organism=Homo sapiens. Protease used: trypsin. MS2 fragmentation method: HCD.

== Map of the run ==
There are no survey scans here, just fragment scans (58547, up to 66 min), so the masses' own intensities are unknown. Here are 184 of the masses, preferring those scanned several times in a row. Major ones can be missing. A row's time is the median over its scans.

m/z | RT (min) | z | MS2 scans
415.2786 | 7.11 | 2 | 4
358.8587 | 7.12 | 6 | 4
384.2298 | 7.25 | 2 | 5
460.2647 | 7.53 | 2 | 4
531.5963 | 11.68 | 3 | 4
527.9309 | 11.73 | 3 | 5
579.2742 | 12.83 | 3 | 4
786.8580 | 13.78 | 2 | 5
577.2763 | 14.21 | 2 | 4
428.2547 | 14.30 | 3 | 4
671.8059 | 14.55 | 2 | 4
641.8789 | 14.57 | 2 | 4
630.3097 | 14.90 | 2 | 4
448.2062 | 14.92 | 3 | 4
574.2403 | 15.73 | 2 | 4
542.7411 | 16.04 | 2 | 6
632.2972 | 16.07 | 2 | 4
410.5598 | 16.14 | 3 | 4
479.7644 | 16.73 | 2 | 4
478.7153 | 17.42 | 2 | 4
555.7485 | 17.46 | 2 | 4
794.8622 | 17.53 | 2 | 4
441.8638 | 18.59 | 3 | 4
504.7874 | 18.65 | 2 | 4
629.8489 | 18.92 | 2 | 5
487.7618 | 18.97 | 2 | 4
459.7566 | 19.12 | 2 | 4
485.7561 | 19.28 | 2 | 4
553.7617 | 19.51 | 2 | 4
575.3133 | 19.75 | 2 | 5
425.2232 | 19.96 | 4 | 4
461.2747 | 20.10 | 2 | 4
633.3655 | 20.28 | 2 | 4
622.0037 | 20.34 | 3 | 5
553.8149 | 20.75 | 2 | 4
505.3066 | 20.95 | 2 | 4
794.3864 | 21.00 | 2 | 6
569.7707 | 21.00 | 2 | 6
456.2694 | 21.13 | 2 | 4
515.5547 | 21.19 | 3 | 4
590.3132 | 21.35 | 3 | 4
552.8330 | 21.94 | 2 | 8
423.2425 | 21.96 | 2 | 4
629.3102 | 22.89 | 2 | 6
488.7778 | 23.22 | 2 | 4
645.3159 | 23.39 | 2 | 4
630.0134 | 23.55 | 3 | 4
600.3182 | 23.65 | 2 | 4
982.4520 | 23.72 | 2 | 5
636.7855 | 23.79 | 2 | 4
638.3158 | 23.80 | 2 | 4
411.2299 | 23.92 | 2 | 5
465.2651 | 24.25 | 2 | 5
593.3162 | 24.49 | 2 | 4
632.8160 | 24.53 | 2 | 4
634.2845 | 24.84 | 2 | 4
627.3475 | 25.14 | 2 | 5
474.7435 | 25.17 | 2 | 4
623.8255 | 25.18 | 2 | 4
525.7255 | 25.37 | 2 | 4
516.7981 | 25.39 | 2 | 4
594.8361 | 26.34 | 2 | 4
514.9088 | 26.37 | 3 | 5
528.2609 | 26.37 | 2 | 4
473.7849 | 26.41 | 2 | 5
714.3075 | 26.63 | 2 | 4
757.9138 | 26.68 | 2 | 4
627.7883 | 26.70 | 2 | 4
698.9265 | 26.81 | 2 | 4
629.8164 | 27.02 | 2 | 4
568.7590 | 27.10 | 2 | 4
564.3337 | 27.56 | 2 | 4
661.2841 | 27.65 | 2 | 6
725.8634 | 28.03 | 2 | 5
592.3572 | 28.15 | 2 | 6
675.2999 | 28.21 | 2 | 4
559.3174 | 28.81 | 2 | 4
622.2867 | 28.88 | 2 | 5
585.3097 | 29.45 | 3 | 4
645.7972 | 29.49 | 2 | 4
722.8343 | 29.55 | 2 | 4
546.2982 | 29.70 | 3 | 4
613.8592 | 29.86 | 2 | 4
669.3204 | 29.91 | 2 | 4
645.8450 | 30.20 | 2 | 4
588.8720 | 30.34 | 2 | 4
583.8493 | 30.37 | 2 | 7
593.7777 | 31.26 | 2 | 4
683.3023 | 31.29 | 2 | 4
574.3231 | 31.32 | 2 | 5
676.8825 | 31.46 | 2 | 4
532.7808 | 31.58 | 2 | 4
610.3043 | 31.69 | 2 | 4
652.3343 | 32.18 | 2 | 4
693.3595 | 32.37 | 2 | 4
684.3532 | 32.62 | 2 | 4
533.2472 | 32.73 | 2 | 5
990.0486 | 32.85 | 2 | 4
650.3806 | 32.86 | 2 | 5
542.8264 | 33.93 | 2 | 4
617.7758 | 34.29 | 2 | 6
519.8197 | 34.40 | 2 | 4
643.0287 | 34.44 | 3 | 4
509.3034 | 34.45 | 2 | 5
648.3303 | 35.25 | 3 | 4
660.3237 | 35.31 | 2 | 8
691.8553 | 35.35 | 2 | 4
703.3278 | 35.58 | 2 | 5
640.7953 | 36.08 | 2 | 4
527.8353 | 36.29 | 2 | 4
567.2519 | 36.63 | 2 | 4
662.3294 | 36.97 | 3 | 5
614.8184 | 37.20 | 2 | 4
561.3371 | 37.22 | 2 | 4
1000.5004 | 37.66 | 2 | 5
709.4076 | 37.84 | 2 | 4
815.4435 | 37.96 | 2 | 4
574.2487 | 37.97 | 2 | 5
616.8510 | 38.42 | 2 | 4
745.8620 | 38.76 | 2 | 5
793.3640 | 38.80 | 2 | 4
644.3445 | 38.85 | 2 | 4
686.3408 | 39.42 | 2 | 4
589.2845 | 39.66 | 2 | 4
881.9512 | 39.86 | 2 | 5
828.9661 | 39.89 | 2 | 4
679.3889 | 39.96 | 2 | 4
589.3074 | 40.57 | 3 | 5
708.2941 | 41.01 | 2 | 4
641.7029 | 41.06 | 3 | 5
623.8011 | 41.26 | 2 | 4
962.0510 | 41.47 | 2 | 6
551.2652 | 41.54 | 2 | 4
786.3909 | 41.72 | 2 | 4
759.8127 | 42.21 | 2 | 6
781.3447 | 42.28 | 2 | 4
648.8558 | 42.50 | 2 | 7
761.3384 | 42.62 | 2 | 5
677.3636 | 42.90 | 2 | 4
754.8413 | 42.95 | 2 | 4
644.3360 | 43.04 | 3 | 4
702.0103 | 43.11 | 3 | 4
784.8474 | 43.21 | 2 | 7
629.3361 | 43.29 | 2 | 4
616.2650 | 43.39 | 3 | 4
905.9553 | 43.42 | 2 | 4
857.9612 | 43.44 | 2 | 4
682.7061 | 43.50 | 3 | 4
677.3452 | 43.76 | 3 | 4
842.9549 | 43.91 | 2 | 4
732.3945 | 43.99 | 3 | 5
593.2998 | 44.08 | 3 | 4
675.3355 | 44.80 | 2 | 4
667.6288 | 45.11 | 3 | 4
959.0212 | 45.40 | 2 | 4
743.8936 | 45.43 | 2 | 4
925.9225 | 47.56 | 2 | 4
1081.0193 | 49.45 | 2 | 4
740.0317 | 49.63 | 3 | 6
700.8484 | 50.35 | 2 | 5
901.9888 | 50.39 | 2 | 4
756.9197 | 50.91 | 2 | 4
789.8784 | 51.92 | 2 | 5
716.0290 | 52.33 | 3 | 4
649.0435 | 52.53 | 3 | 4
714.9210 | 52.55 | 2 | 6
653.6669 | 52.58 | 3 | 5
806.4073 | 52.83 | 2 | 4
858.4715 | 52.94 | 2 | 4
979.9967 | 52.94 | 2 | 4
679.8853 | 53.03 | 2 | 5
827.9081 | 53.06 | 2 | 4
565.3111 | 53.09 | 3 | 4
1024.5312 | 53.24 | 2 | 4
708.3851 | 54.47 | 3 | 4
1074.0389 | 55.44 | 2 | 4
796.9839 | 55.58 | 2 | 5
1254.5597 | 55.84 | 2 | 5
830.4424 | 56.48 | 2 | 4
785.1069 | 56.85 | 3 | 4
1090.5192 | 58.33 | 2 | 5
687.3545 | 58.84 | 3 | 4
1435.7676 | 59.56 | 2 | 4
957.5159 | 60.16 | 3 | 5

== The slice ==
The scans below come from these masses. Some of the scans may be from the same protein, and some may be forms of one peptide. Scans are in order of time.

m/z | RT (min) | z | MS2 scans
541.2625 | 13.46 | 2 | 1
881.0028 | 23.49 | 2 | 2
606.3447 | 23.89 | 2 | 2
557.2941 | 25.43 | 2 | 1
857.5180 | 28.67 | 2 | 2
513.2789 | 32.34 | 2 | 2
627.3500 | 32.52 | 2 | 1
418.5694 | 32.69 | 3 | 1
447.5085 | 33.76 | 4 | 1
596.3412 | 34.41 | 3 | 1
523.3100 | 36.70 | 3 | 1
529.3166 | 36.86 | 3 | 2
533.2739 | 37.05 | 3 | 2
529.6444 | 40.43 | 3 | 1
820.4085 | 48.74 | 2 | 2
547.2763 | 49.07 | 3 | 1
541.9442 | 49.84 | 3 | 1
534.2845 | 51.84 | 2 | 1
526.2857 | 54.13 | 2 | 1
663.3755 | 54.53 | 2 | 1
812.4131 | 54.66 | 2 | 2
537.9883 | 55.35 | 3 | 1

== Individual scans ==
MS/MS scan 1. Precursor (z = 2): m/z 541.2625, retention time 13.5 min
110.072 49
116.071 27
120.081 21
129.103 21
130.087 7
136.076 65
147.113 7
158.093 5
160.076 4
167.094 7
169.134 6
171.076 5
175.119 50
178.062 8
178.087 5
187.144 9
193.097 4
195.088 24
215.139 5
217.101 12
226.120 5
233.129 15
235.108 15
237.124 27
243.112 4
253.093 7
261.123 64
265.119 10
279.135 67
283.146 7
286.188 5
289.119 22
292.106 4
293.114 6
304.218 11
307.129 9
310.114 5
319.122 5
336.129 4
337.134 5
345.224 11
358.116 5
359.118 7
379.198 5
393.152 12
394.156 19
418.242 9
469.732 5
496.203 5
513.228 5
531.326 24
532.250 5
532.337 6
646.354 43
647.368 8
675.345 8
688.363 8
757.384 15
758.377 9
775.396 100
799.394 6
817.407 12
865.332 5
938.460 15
Leading candidate: (ac)-TYEDIDKR
ID confidence: 0.85
From: Small ribosomal subunit protein mS22 (MRPS22, P82650)
Fragment assignments: 175.119 is y1 | 418.242 is y3 | 531.326 is y4 | 646.354 is y5 | 775.396 is y6 | 938.460 is y7 | 469.732 is y7^2+ | 307.129 is b2 | 158.093 is y1-NH3 | 286.188 is y2-NH3 | 757.384 is y6-H2O | 379.198 is y6-H2O^2+ | 289.119 is b2-H2O | 116.071 is a1 | 279.135 is a2 | 265.119 is internal-YE-CO | 293.114 is internal-YE | 136.076 is immonium Y

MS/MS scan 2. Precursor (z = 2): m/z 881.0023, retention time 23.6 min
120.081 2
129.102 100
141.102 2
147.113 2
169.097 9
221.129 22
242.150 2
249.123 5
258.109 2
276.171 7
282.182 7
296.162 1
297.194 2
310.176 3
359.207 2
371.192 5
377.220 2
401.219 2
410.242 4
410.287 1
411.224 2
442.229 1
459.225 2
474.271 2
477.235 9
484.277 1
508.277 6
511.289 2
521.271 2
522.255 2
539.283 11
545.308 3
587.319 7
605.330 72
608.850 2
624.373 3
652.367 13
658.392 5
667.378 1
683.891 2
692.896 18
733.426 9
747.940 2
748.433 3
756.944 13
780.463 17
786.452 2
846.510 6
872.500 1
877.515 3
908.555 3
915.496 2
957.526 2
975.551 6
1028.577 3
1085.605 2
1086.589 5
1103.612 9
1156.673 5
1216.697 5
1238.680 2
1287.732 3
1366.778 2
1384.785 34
Leading candidate: TFKPAIQELKPPTYK
ID confidence: 0.99
From: Small ribosomal subunit protein mS22 (MRPS22, P82650)
Fragment assignments: 147.113 is y1 | 310.176 is y2 | 411.224 is y3 | 508.277 is y4 | 605.330 is y5 | 733.426 is y6 | 846.510 is y7 | 975.551 is y8 | 1103.612 is y9 | 1216.697 is y10 | 608.850 is y10^2+ | 1287.732 is y11 | 1384.785 is y12 | 692.896 is y12^2+ | 756.944 is y13^2+ | 249.123 is b2 | 377.220 is b3 | 474.271 is b4 | 545.308 is b5 | 658.392 is b6 | 786.452 is b7 | 915.496 is b8 | 1028.577 is b9 | 1156.673 is b10 | 129.102 is y1-H2O | 587.319 is y5-H2O | 1085.605 is y9-H2O | 1086.589 is y9-NH3 | 1366.778 is y12-H2O | 683.891 is y12-H2O^2+ | 747.940 is y13-H2O^2+ | 748.433 is y13-NH3^2+ | 359.207 is b3-H2O | 667.378 is b12-NH3^2+ | 221.129 is a2 | 141.102 is internal-PA-CO | 169.097 is internal-PA | 242.150 is internal-IQ | 258.109 is internal-QE | 276.171 is internal-FK | 282.182 is internal-PAI | 296.162 is internal-PPT | 297.194 is internal-KPA | 371.192 is internal-IQE | 410.242 is internal-PAIQ | 442.229 is internal-AIQE | 459.225 is internal-PPTY | 484.277 is internal-IQEL | 539.283 is internal-PAIQE | 652.367 is internal-PAIQEL | 120.081 is immonium F

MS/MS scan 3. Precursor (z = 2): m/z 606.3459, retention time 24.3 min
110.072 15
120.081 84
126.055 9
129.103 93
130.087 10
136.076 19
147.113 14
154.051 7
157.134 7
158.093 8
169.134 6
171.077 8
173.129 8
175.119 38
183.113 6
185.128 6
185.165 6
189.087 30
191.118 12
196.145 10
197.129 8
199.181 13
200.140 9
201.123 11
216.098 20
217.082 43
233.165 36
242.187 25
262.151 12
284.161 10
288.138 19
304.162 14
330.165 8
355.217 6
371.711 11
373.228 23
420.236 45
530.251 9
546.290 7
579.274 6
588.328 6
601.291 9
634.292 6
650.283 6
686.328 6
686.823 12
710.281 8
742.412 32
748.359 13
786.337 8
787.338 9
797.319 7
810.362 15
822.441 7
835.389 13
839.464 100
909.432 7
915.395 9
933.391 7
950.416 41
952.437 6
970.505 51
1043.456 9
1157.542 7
Leading candidate: LKMPPVLEER
ID confidence: 0.99
From: Small ribosomal subunit protein mS22 (MRPS22, P82650)
Fragment assignments: 175.119 is y1 | 304.162 is y2 | 546.290 is y4 | 742.412 is y6 | 371.711 is y6^2+ | 839.464 is y7 | 420.236 is y7^2+ | 970.505 is y8 | 242.187 is b2 | 373.228 is b3 | 158.093 is y1-NH3 | 822.441 is y7-NH3 | 355.217 is b3-H2O

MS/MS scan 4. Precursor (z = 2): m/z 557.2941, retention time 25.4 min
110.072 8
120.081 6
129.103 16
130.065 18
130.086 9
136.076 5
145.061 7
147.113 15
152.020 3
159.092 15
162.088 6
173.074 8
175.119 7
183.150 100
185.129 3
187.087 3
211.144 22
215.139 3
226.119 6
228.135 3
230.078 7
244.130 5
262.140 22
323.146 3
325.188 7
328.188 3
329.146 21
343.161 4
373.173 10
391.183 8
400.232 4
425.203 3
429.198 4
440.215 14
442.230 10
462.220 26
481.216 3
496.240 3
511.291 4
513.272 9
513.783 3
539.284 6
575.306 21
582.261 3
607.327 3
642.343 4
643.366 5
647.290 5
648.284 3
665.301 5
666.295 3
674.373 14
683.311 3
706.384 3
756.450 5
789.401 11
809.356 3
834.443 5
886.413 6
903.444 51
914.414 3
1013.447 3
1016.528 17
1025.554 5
Leading candidate: PINDVLAEDK
ID confidence: 0.99
From: Small ribosomal subunit protein mS22 (MRPS22, P82650)
Fragment assignments: 147.113 is y1 | 262.140 is y2 | 391.183 is y3 | 462.220 is y4 | 575.306 is y5 | 674.373 is y6 | 789.401 is y7 | 903.444 is y8 | 1016.528 is y9 | 211.144 is b2 | 325.188 is b3 | 440.215 is b4 | 539.284 is b5 | 129.103 is y1-H2O | 130.086 is y1-NH3 | 244.130 is y2-H2O | 373.173 is y3-H2O | 886.413 is y8-NH3 | 706.384 is b7-NH3 | 834.443 is b8-H2O | 183.150 is a2 | 511.291 is a5 | 185.129 is internal-LA | 228.135 is internal-IN | 230.078 is internal-ND | 328.188 is internal-DVL | 329.146 is internal-NDV | 343.161 is internal-IND | 429.198 is internal-LAED | 442.230 is internal-INDV

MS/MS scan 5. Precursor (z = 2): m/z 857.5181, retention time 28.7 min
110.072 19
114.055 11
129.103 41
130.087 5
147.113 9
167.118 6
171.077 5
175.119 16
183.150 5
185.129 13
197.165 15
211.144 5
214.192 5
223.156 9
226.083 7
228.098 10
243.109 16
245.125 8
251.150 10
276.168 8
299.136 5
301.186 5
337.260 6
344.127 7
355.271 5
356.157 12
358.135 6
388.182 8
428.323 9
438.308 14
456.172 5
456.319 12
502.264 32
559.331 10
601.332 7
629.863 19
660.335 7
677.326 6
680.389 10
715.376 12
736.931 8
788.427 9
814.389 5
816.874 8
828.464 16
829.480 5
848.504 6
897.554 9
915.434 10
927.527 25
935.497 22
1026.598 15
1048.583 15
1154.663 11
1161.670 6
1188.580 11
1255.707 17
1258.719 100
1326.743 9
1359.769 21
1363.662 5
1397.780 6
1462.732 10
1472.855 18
Leading candidate: KILTPIIFKEENLR
ID confidence: 0.99
From: Small ribosomal subunit protein mS22 (MRPS22, P82650)
Fragment assignments: 175.119 is y1 | 660.335 is y5 | 788.427 is y6 | 935.497 is y7 | 1048.583 is y8 | 1161.670 is y9 | 1258.719 is y10 | 629.863 is y10^2+ | 1359.769 is y11 | 680.389 is y11^2+ | 1472.855 is y12 | 736.931 is y12^2+ | 355.271 is b3 | 456.319 is b4 | 337.260 is b3-H2O | 438.308 is b4-H2O | 214.192 is a2 | 428.323 is a4 | 848.504 is prec-H2O^2+

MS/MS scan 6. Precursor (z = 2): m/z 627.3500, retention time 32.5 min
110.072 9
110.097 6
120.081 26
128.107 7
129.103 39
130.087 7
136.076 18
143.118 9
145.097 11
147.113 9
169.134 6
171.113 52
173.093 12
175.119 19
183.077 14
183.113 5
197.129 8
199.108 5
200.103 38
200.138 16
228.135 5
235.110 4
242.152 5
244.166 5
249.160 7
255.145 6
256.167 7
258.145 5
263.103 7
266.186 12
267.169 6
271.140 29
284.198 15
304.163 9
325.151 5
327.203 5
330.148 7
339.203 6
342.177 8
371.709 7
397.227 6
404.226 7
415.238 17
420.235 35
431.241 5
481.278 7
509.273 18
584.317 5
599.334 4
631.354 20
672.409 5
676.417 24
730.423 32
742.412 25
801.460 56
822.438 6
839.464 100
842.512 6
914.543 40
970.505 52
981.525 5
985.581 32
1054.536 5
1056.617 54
Against scan 3, the neutral mass is about 42.01 Da heavier. Shared peaks include scan 3's y1, y2, y6, y6^2+, y7, y7^2+ and y8. Moved by the same mass: that scan's b2 to 284.198, b3 to 415.238.
Leading candidate: (ac)-LKMPPVLEER
ID confidence: 0.80
From: Small ribosomal subunit protein mS22 (MRPS22, P82650), if the peptide is right
Fragment assignments: 175.119 is y1 | 304.163 is y2 | 742.412 is y6 | 371.709 is y6^2+ | 839.464 is y7 | 420.235 is y7^2+ | 970.505 is y8 | 284.198 is b2 | 415.238 is b3 | 822.438 is y7-NH3 | 266.186 is b2-H2O | 267.169 is b2-NH3 | 397.227 is b3-H2O | 128.107 is a1

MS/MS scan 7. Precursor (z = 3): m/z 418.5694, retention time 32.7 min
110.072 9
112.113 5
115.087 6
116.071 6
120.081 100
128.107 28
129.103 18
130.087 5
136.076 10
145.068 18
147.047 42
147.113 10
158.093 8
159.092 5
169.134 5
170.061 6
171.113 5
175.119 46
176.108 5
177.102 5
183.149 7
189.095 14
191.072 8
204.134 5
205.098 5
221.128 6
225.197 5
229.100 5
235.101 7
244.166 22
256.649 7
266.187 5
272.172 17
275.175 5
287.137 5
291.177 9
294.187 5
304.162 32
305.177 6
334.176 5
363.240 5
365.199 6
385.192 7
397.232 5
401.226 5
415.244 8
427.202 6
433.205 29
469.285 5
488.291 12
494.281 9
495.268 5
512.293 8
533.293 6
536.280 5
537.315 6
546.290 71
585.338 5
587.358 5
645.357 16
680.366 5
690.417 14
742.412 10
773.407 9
Compared with scan 3, this peptide measures about 42.01 Da heavier. The peaks in common include that scan's y1, y2, y4 and y6.
Leading candidate: (ac)-LKMPPVLEER
ID confidence: 0.85
From: Small ribosomal subunit protein mS22 (MRPS22, P82650)
Fragment assignments: 175.119 is y1 | 304.162 is y2 | 433.205 is y3 | 546.290 is y4 | 645.357 is y5 | 742.412 is y6 | 512.293 is b4 | 256.649 is b4^2+ | 305.177 is b5^2+ | 158.093 is y1-NH3 | 287.137 is y2-NH3 | 266.187 is b2-H2O | 397.232 is b3-H2O | 494.281 is b4-H2O | 495.268 is b4-NH3 | 128.107 is a1

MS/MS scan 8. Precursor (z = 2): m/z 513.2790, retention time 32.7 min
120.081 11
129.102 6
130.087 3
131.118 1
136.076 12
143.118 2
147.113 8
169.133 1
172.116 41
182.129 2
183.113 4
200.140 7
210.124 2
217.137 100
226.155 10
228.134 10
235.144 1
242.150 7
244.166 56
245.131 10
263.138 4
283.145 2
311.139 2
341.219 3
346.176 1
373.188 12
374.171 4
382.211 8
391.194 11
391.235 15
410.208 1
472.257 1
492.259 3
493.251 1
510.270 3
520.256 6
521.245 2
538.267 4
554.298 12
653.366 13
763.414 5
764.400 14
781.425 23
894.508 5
Leading candidate: MIQVYFPK
ID confidence: 0.99
From: Small ribosomal subunit protein mS22 (MRPS22, P82650)
Fragment assignments: 147.113 is y1 | 244.166 is y2 | 391.235 is y3 | 554.298 is y4 | 653.366 is y5 | 781.425 is y6 | 894.508 is y7 | 245.131 is b2 | 373.188 is b3 | 472.257 is b4 | 129.102 is y1-H2O | 130.087 is y1-NH3 | 226.155 is y2-H2O | 764.400 is y6-NH3 | 217.137 is a2 | 200.140 is internal-QV-CO | 228.134 is internal-QV | 235.144 is internal-VY-CO | 242.150 is internal-IQ | 263.138 is internal-VY | 283.145 is internal-YF-CO | 311.139 is internal-YF | 341.219 is internal-IQV | 410.208 is internal-VYF | 538.267 is internal-QVYF | 120.081 is immonium F | 136.076 is immonium Y

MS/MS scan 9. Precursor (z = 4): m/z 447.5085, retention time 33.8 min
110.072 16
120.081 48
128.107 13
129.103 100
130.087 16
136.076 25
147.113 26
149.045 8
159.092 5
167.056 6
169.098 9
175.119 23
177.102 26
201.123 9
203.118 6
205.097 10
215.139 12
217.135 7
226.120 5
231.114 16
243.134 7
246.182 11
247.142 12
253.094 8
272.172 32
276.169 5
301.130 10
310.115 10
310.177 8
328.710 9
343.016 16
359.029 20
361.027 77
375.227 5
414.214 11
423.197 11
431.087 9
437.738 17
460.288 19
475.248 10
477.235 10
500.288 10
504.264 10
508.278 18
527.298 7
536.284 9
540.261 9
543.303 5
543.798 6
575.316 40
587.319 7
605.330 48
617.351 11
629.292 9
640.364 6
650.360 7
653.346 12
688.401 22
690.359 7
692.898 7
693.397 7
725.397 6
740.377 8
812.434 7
Leading candidate: (+26)-TFKPAIQELKPPTYK
ID confidence: 0.35
From: Small ribosomal subunit protein mS22 (MRPS22, P82650), if the peptide is right
Fragment assignments: 147.113 is y1 | 310.177 is y2 | 508.278 is y4 | 605.330 is y5 | 692.898 is y12^2+ | 500.288 is b4 | 129.103 is y1-H2O | 130.087 is y1-NH3 | 587.319 is y5-H2O | 543.303 is y9-H2O^2+ | 543.798 is y9-NH3^2+ | 247.142 is a2 | 120.081 is immonium F | 136.076 is immonium Y | 693.397 is y12^2+ M+1

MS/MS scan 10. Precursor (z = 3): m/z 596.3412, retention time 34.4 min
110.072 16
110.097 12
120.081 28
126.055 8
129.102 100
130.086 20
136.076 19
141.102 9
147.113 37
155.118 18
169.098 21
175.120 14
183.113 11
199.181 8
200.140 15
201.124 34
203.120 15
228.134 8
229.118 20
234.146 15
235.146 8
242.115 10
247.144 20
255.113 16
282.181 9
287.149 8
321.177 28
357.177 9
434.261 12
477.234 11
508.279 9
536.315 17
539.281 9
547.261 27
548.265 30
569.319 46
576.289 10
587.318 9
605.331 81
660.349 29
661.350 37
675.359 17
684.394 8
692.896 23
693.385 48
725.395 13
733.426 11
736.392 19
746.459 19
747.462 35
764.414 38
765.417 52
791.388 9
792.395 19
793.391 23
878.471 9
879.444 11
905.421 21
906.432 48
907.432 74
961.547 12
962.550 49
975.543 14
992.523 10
Leading candidate: (+26)-TFKPAIQELKPPTYK
ID confidence: 0.35
From: Small ribosomal subunit protein mS22 (MRPS22, P82650), if the peptide is right
Fragment assignments: 147.113 is y1 | 508.279 is y4 | 605.331 is y5 | 733.426 is y6 | 692.896 is y12^2+ | 129.102 is y1-H2O | 130.086 is y1-NH3 | 587.318 is y5-H2O | 247.144 is a2 | 120.081 is immonium F | 136.076 is immonium Y

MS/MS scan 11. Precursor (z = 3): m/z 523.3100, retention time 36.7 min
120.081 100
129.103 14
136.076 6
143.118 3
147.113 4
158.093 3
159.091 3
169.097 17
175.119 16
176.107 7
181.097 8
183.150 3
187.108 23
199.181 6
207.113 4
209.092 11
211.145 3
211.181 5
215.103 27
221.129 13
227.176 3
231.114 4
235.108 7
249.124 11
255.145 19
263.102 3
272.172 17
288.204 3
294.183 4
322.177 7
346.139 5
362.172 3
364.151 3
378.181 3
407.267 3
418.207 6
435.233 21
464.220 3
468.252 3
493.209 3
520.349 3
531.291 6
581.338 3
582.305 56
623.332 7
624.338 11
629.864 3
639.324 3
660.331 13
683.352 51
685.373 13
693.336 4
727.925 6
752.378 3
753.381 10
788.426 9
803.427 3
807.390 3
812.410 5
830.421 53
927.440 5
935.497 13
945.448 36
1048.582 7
Against scan 5, this peptide measures about 146.11 Da lighter. Shared peaks include that scan's y1, y5, y6, y7, y8 and y10^2+.
Leading candidate: ILT(-h2o)PIIFKEENLR
ID confidence: 0.90
From: Small ribosomal subunit protein mS22 (MRPS22, P82650)
Fragment assignments: 175.119 is y1 | 288.204 is y2 | 531.291 is y4 | 660.331 is y5 | 788.426 is y6 | 935.497 is y7 | 468.252 is y7^2+ | 1048.582 is y8 | 581.338 is y9^2+ | 629.864 is y10^2+ | 727.925 is y12^2+ | 227.176 is b2 | 407.267 is b4 | 520.349 is b5 | 158.093 is y1-NH3 | 199.181 is a2 | 294.183 is internal-LT(-h2o)P | 120.081 is immonium F

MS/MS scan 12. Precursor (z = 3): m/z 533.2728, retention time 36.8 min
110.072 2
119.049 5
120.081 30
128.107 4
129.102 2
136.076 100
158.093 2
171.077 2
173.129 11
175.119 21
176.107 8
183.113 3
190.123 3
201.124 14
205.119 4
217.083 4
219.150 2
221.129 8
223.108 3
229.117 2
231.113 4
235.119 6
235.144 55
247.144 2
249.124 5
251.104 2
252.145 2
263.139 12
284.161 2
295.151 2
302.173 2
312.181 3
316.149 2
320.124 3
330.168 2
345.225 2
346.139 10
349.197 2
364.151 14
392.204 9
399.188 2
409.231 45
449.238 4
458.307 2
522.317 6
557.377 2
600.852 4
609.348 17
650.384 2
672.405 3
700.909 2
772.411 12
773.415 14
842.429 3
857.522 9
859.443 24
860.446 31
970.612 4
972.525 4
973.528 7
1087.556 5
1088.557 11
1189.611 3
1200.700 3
Leading candidate: YVFTDISYSIPHR
ID confidence: 0.99
From: Small ribosomal subunit protein mS22 (MRPS22, P82650)
Fragment assignments: 175.119 is y1 | 312.181 is y2 | 409.231 is y3 | 205.119 is y3^2+ | 522.317 is y4 | 609.348 is y5 | 772.411 is y6 | 859.443 is y7 | 972.525 is y8 | 1087.556 is y9 | 263.139 is b2 | 158.093 is y1-NH3 | 295.151 is y2-NH3 | 235.144 is a2 | 173.129 is internal-IS-CO | 183.113 is internal-IS-H2O | 201.124 is internal-IS | 217.083 is internal-TD | 219.150 is internal-VF-CO | 221.129 is internal-FT-CO | 223.108 is internal-SY-CO | 229.117 is internal-DI | 231.113 is internal-FT-H2O | 235.119 is internal-PH | 247.144 is internal-VF | 249.124 is internal-FT | 251.104 is internal-SY | 316.149 is internal-DIS | 330.168 is internal-TDI | 346.139 is internal-FTD-H2O | 364.151 is internal-FTD | 110.072 is immonium H | 120.081 is immonium F | 136.076 is immonium Y

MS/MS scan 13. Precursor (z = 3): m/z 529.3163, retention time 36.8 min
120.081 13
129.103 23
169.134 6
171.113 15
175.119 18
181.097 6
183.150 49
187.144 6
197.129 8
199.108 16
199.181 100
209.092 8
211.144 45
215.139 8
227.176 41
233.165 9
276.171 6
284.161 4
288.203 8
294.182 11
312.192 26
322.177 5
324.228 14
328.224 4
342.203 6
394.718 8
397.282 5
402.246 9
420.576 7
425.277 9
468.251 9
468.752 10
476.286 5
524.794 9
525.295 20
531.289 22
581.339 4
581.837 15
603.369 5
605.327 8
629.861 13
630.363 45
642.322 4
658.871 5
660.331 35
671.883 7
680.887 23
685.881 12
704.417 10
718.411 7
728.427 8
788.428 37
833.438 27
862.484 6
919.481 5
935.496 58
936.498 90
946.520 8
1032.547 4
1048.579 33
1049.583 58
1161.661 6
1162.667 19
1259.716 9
Against scan 11, this peptide measures about 18.02 Da heavier. The peaks in common include scan 11's y4, y5, y6, y7, y7^2+, y8, y9^2+ and y10^2+. Moved by the same mass: that scan's b4 to 425.277.
Leading candidate: ILTPIIFKEENLR
ID confidence: 0.99
From: Small ribosomal subunit protein mS22 (MRPS22, P82650)
Fragment assignments: 175.119 is y1 | 288.203 is y2 | 402.246 is y3 | 531.289 is y4 | 660.331 is y5 | 788.428 is y6 | 394.718 is y6^2+ | 935.496 is y7 | 468.251 is y7^2+ | 1048.579 is y8 | 524.794 is y8^2+ | 1161.661 is y9 | 581.339 is y9^2+ | 629.861 is y10^2+ | 227.176 is b2 | 328.224 is b3 | 425.277 is b4 | 642.322 is y5-H2O | 199.181 is a2 | 397.282 is a4 | 171.113 is internal-TP-CO | 181.097 is internal-TP-H2O | 183.150 is internal-PI-CO | 187.144 is internal-LT-CO | 197.129 is internal-LT-H2O | 199.108 is internal-TP | 211.144 is internal-PI | 215.139 is internal-LT | 276.171 is internal-FK | 294.182 is internal-LTP-H2O | 312.192 is internal-LTP | 324.228 is internal-PII | 120.081 is immonium F
Probable co-eluting peptide: LLDLELTSR/2 at m/z 530.31, with 342.203 is b3 | 476.286 is y4 | 605.327 is y5 | 718.411 is y6 | 833.438 is y7 | 946.520 is y8

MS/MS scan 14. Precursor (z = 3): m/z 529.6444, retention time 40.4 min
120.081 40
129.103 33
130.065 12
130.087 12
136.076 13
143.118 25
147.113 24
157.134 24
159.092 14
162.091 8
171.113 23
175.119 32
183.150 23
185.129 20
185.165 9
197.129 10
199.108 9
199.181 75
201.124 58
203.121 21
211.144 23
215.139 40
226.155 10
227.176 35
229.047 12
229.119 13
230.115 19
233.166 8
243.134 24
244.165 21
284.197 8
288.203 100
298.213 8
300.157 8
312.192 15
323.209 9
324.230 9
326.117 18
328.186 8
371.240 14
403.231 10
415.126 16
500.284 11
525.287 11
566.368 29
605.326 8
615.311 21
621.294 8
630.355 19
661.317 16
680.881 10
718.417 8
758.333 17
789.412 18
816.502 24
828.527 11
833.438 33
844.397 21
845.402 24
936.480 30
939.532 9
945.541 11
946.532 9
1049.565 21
Compared with scan 13, the neutral mass is about 0.98 Da heavier. Shared peaks include scan 13's b2, y1 and y2. Shifted by that mass: that scan's y3 to 403.231, y5 to 661.317, y6 to 789.412, y7 to 936.480, y8 to 1049.565.
Leading candidate: ILTPIIFKEEN(deam)LR
ID confidence: 0.99
From: Small ribosomal subunit protein mS22 (MRPS22, P82650)
Fragment assignments: 175.119 is y1 | 288.203 is y2 | 403.231 is y3 | 661.317 is y5 | 789.412 is y6 | 936.480 is y7 | 1049.565 is y8 | 525.287 is y8^2+ | 630.355 is y10^2+ | 680.881 is y11^2+ | 227.176 is b2 | 199.181 is a2 | 312.192 is internal-LTP | 324.230 is internal-PII | 120.081 is immonium F

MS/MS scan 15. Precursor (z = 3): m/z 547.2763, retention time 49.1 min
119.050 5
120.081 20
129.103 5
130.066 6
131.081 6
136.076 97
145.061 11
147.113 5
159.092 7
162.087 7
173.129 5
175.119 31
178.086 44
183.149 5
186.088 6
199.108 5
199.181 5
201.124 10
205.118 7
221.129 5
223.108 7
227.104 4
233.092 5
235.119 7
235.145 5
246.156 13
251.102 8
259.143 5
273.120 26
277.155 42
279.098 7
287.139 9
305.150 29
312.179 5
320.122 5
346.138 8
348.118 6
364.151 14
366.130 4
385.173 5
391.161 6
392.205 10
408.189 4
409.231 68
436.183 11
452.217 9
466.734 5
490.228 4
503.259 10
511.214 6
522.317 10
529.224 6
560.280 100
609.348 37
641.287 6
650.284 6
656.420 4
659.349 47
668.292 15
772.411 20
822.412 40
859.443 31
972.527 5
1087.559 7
Against scan 12, this peptide measures about 42.01 Da heavier. Recurring here: that scan's y3, y3^2+, y4, y5, y6, y7, y8 and y9. Shifted by that mass: that scan's b2 to 305.150.
Leading candidate: (ac)-YVFTDISYSIPHR
ID confidence: 0.85
From: Small ribosomal subunit protein mS22 (MRPS22, P82650)
Fragment assignments: 175.119 is y1 | 312.179 is y2 | 409.231 is y3 | 205.118 is y3^2+ | 522.317 is y4 | 609.348 is y5 | 772.411 is y6 | 859.443 is y7 | 972.527 is y8 | 1087.559 is y9 | 305.150 is b2 | 452.217 is b3 | 668.292 is b5 | 392.205 is y3-NH3 | 287.139 is b2-H2O | 650.284 is b5-H2O | 178.086 is a1 | 277.155 is a2 | 173.129 is internal-IS-CO | 201.124 is internal-IS | 223.108 is internal-SY-CO | 233.092 is internal-SY-H2O | 235.119 is internal-PH | 251.102 is internal-SY | 346.138 is internal-FTD-H2O | 364.151 is internal-FTD | 120.081 is immonium F | 136.076 is immonium Y

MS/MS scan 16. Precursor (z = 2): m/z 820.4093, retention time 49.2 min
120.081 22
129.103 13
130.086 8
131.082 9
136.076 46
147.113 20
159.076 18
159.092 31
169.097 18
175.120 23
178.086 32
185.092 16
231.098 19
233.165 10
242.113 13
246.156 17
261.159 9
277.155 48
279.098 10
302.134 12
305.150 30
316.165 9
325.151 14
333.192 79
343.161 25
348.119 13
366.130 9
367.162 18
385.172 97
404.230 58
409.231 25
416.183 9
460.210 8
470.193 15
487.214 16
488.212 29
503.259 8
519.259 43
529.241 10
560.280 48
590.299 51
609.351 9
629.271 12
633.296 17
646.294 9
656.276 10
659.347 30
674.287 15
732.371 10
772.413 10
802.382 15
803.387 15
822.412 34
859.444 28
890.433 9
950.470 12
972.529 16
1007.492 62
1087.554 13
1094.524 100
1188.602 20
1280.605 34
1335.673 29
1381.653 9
Same neutral mass as scan 15, in a different charge state and at about the same time. Recurring here: that scan's b2, y1, y3, y5, y6, y7, y8 and y9.
Leading candidate: (ac)-YVFTDISYSIPHR
ID confidence: 0.80
From: Small ribosomal subunit protein mS22 (MRPS22, P82650), if the peptide is right
Fragment assignments: 175.120 is y1 | 409.231 is y3 | 609.351 is y5 | 772.413 is y6 | 859.444 is y7 | 972.529 is y8 | 1087.554 is y9 | 1188.602 is y10 | 1335.673 is y11 | 305.150 is b2 | 178.086 is a1 | 277.155 is a2 | 120.081 is immonium F | 136.076 is immonium Y

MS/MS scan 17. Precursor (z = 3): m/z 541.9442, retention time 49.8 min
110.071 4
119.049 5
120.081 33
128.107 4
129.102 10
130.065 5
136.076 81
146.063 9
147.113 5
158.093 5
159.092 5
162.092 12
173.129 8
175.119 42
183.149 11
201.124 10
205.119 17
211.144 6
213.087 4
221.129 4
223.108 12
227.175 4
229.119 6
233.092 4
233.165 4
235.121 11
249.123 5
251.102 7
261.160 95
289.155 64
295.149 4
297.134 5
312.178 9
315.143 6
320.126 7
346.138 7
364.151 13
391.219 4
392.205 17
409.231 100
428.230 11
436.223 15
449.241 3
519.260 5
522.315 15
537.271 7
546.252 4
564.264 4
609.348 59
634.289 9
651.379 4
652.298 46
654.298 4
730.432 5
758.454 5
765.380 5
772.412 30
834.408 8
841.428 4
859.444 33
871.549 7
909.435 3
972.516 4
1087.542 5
Against scan 12, the neutral mass is about 26.01 Da heavier. Recurring here: that scan's y1, y2, y3, y3^2+, y4, y5, y6 and y7. Moved by the same mass: scan 12's b2 to 289.155.
Leading candidate: (+26)-YVFTDISYSIPHR
ID confidence: 0.90
From: Small ribosomal subunit protein mS22 (MRPS22, P82650)
Fragment assignments: 175.119 is y1 | 312.178 is y2 | 409.231 is y3 | 205.119 is y3^2+ | 522.315 is y4 | 609.348 is y5 | 772.412 is y6 | 859.444 is y7 | 289.155 is b2 | 436.223 is b3 | 537.271 is b4 | 652.298 is b5 | 765.380 is b6 | 158.093 is y1-NH3 | 295.149 is y2-NH3 | 391.219 is y3-H2O | 392.205 is y3-NH3 | 841.428 is y7-H2O | 519.260 is b4-H2O | 634.289 is b5-H2O | 834.408 is b7-H2O | 162.092 is a1 | 261.160 is a2 | 173.129 is internal-IS-CO | 183.149 is internal-IP-CO | 201.124 is internal-IS | 211.144 is internal-IP | 221.129 is internal-FT-CO | 223.108 is internal-SY-CO | 229.119 is internal-DI | 233.092 is internal-SY-H2O | 235.121 is internal-PH | 249.123 is internal-FT | 251.102 is internal-SY | 346.138 is internal-FTD-H2O | 364.151 is internal-FTD | 110.071 is immonium H | 120.081 is immonium F | 136.076 is immonium Y

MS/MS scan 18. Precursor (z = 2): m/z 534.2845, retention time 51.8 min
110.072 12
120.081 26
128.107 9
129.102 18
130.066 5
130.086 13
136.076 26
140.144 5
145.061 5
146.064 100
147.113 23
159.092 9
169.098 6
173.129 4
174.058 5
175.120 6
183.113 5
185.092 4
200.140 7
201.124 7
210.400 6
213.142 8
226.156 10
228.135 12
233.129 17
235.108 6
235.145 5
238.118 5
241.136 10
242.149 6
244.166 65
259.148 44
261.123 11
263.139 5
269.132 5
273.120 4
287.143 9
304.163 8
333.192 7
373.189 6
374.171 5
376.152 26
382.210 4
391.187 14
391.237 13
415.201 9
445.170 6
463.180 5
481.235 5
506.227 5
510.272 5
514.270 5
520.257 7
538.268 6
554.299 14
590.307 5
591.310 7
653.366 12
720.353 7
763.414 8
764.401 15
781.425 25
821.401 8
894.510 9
Compared with scan 8, the neutral mass is about 42.01 Da heavier. Shared peaks include scan 8's y1, y2, y3, y4, y5, y6 and y7. Shifted by that mass: that scan's b2 to 287.143, b3 to 415.201, b4 to 514.270.
Leading candidate: (+26)-M(ox)IQVYFPK
ID confidence: 0.90
From: Small ribosomal subunit protein mS22 (MRPS22, P82650)
Fragment assignments: 147.113 is y1 | 244.166 is y2 | 391.237 is y3 | 554.299 is y4 | 653.366 is y5 | 781.425 is y6 | 894.510 is y7 | 174.058 is b1 | 287.143 is b2 | 415.201 is b3 | 514.270 is b4 | 129.102 is y1-H2O | 130.086 is y1-NH3 | 226.156 is y2-H2O | 764.401 is y6-NH3 | 269.132 is b2-H2O | 146.064 is a1 | 259.148 is a2 | 200.140 is internal-QV-CO | 228.135 is internal-QV | 235.145 is internal-VY-CO | 242.149 is internal-IQ | 263.139 is internal-VY | 538.268 is internal-QVYF | 120.081 is immonium F | 136.076 is immonium Y

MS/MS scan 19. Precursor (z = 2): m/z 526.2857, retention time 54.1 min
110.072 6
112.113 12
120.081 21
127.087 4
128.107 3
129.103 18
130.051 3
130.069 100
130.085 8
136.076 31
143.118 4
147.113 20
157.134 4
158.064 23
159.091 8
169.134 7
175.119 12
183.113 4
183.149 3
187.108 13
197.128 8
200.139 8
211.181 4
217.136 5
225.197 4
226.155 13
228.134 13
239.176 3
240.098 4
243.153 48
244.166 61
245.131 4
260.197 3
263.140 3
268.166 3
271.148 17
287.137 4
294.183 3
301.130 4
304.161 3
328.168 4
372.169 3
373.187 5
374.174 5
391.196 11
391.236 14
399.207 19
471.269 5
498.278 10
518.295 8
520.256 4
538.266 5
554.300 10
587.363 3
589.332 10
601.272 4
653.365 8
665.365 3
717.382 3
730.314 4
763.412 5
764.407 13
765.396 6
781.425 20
Compared with scan 18, this peptide measures about 16.00 Da lighter. Shared peaks include scan 18's y1, y2, y3, y4, y5 and y6. Shifted by that mass: that scan's b1 to 158.064, b2 to 271.148, b3 to 399.207, b4 to 498.278.
Leading candidate: (+26)-MIQVYFPK
ID confidence: 0.90
From: Small ribosomal subunit protein mS22 (MRPS22, P82650)
Fragment assignments: 147.113 is y1 | 244.166 is y2 | 391.236 is y3 | 554.300 is y4 | 653.365 is y5 | 781.425 is y6 | 158.064 is b1 | 271.148 is b2 | 399.207 is b3 | 498.278 is b4 | 129.103 is y1-H2O | 130.085 is y1-NH3 | 226.155 is y2-H2O | 764.407 is y6-NH3 | 130.069 is a1 | 243.153 is a2 | 200.139 is internal-QV-CO | 217.136 is internal-FP-CO | 228.134 is internal-QV | 245.131 is internal-FP | 263.140 is internal-VY | 391.196 is internal-QVY | 538.266 is internal-QVYF | 120.081 is immonium F | 136.076 is immonium Y

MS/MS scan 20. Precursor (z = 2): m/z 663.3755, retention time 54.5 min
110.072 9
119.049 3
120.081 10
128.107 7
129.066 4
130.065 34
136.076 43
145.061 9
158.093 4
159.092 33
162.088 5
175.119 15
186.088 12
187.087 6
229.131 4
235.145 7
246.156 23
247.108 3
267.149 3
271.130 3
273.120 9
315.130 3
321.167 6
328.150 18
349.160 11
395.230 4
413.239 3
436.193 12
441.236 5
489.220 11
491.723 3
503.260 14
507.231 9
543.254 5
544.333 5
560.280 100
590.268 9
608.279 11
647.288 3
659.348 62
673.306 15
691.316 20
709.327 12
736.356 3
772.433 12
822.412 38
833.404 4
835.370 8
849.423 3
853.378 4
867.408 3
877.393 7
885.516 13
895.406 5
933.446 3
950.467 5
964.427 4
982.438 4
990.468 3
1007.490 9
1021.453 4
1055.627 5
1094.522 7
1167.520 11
Leading candidate: (ac)-IDGLLIDQIQR
ID confidence: 0.85
From: Small ribosomal subunit protein mS22 (MRPS22, P82650)
Fragment assignments: 175.119 is y1 | 659.348 is y5 | 772.433 is y6 | 885.516 is y7 | 1055.627 is y9 | 271.130 is b2 | 328.150 is b3 | 441.236 is b4 | 158.093 is y1-NH3 | 128.107 is a1 | 413.239 is a4

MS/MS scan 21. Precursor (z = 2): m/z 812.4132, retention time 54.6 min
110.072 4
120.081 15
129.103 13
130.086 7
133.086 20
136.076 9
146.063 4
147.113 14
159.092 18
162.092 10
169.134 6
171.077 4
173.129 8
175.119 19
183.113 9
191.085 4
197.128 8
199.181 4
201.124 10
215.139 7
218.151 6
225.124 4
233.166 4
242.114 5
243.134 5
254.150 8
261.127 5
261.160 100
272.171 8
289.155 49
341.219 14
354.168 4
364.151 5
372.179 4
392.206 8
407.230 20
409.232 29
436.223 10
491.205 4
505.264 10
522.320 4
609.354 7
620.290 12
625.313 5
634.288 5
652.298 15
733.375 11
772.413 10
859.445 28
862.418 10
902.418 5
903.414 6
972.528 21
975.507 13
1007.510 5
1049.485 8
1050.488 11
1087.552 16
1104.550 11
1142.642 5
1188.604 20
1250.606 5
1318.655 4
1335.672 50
Same neutral mass as scan 17, at another charge, but 5 min later. Shared peaks include that scan's b3, b5, y1, y3, y4, y5, y6 and y7.
Leading candidate: (+26)-YVFTDISYSIPHR
ID confidence: 0.85
From: Small ribosomal subunit protein mS22 (MRPS22, P82650)
Fragment assignments: 175.119 is y1 | 409.232 is y3 | 522.320 is y4 | 609.354 is y5 | 772.413 is y6 | 859.445 is y7 | 972.528 is y8 | 1087.552 is y9 | 1188.604 is y10 | 1335.672 is y11 | 289.155 is b2 | 436.223 is b3 | 652.298 is b5 | 392.206 is y3-NH3 | 1318.655 is y11-NH3 | 634.288 is b5-H2O | 162.092 is a1 | 261.160 is a2 | 173.129 is internal-IS-CO | 183.113 is internal-IS-H2O | 201.124 is internal-IS | 364.151 is internal-FTD | 110.072 is immonium H | 120.081 is immonium F | 136.076 is immonium Y

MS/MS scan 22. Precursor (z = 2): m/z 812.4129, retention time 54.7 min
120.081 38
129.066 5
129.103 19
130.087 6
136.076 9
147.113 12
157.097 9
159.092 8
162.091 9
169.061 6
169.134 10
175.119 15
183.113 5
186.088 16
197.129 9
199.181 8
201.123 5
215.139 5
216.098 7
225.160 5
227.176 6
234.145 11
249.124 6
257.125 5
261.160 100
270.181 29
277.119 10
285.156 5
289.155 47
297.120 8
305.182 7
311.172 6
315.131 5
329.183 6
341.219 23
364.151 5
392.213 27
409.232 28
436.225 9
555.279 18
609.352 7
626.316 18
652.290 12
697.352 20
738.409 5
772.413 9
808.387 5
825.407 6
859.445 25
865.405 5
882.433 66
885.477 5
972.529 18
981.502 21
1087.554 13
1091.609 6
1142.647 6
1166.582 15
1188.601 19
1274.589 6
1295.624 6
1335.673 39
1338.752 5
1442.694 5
Same neutral mass as scan 17, at another charge, but 5 min later. Recurring here: scan 17's b2, b3, y1, y3, y5, y6 and y7.
Leading candidate: (+26)-YVFTDISYSIPHR
ID confidence: 0.80
From: Small ribosomal subunit protein mS22 (MRPS22, P82650), if the peptide is right
Fragment assignments: 175.119 is y1 | 409.232 is y3 | 609.352 is y5 | 772.413 is y6 | 859.445 is y7 | 972.529 is y8 | 1087.554 is y9 | 1188.601 is y10 | 1335.673 is y11 | 289.155 is b2 | 436.225 is b3 | 162.091 is a1 | 261.160 is a2 | 183.113 is internal-IS-H2O | 201.123 is internal-IS | 249.124 is internal-FT | 364.151 is internal-FTD | 120.081 is immonium F | 136.076 is immonium Y

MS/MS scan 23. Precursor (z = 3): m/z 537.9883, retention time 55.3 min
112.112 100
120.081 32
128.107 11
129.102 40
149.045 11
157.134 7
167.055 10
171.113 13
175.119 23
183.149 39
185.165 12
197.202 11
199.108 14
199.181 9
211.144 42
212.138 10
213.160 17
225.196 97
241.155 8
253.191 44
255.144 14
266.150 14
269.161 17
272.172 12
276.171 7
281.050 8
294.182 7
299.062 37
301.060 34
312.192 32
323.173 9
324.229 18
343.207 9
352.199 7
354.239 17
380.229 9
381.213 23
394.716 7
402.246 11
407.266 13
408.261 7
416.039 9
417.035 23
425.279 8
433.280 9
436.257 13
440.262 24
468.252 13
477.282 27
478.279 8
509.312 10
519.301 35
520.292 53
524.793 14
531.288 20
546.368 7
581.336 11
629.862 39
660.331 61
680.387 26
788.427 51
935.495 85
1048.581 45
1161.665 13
Against scan 13, the neutral mass is about 26.02 Da heavier. Recurring here: scan 13's y6^2+, y7, y7^2+, y8, y8^2+, y9, y9^2+ and y10^2+. Shifted by that mass: that scan's b2 to 253.191, b3 to 354.239.
Leading candidate: (+26)-ILTPIIFKEENLR
ID confidence: 0.70
From: Small ribosomal subunit protein mS22 (MRPS22, P82650), if the peptide is right
Fragment assignments: 175.119 is y1 | 402.246 is y3 | 531.288 is y4 | 266.150 is y4^2+ | 660.331 is y5 | 788.427 is y6 | 394.716 is y6^2+ | 935.495 is y7 | 468.252 is y7^2+ | 1048.581 is y8 | 524.793 is y8^2+ | 1161.665 is y9 | 581.336 is y9^2+ | 629.862 is y10^2+ | 680.387 is y11^2+ | 253.191 is b2 | 354.239 is b3 | 433.280 is b4-H2O | 546.368 is b5-H2O | 112.112 is a1 | 225.196 is a2 | 171.113 is internal-TP-CO | 183.149 is internal-PI-CO | 199.108 is internal-TP | 211.144 is internal-PI | 276.171 is internal-FK | 294.182 is internal-LTP-H2O | 312.192 is internal-LTP | 324.229 is internal-PII | 425.279 is internal-LTPI | 120.081 is immonium F

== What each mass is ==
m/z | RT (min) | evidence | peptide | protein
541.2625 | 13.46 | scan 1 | (ac)-TYEDIDKR | MRPS22
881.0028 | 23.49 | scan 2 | TFKPAIQELKPPTYK | MRPS22
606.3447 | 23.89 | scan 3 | LKMPPVLEER | MRPS22
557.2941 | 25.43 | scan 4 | PINDVLAEDK | MRPS22
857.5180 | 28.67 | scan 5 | KILTPIIFKEENLR | MRPS22
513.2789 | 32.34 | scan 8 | MIQVYFPK | MRPS22
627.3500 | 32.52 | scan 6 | (ac)-LKMPPVLEER (uncertain) | MRPS22, if the peptide is right
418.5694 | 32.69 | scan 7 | (ac)-LKMPPVLEER | MRPS22
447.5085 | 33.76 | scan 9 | (+26)-TFKPAIQELKPPTYK (only a guess) | MRPS22, if the peptide is right
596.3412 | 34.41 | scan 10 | (+26)-TFKPAIQELKPPTYK (only a guess) | MRPS22, if the peptide is right
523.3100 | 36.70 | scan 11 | ILT(-h2o)PIIFKEENLR | MRPS22
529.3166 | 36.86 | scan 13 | ILTPIIFKEENLR | MRPS22
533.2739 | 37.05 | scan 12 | YVFTDISYSIPHR | MRPS22
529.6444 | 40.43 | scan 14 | ILTPIIFKEEN(deam)LR | MRPS22
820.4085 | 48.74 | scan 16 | (ac)-YVFTDISYSIPHR (uncertain) | MRPS22, if the peptide is right
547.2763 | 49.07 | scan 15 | (ac)-YVFTDISYSIPHR | MRPS22
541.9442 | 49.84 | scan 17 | (+26)-YVFTDISYSIPHR | MRPS22
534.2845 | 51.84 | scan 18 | (+26)-M(ox)IQVYFPK | MRPS22
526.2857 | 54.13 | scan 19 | (+26)-MIQVYFPK | MRPS22
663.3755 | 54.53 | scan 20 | (ac)-IDGLLIDQIQR | MRPS22
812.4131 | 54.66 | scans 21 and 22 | (+26)-YVFTDISYSIPHR | MRPS22
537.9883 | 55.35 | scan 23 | (+26)-ILTPIIFKEENLR (uncertain) | MRPS22, if the peptide is right

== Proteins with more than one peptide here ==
- Scans 1, 2, 3, 4, 5, 7, 8, 11, 12, 13, 14, 15, 17, 18, 19, 20 and 21: 9 peptides of Small ribosomal subunit protein mS22 (MRPS22, P82650). These scans cover residues 90-104, 126-135, 137-146, 156-168, 192-199, 203-216, 249-256 and 281-291 of its 360 residues. Scans 6, 9, 10, 16, 22 and 23 may belong here too.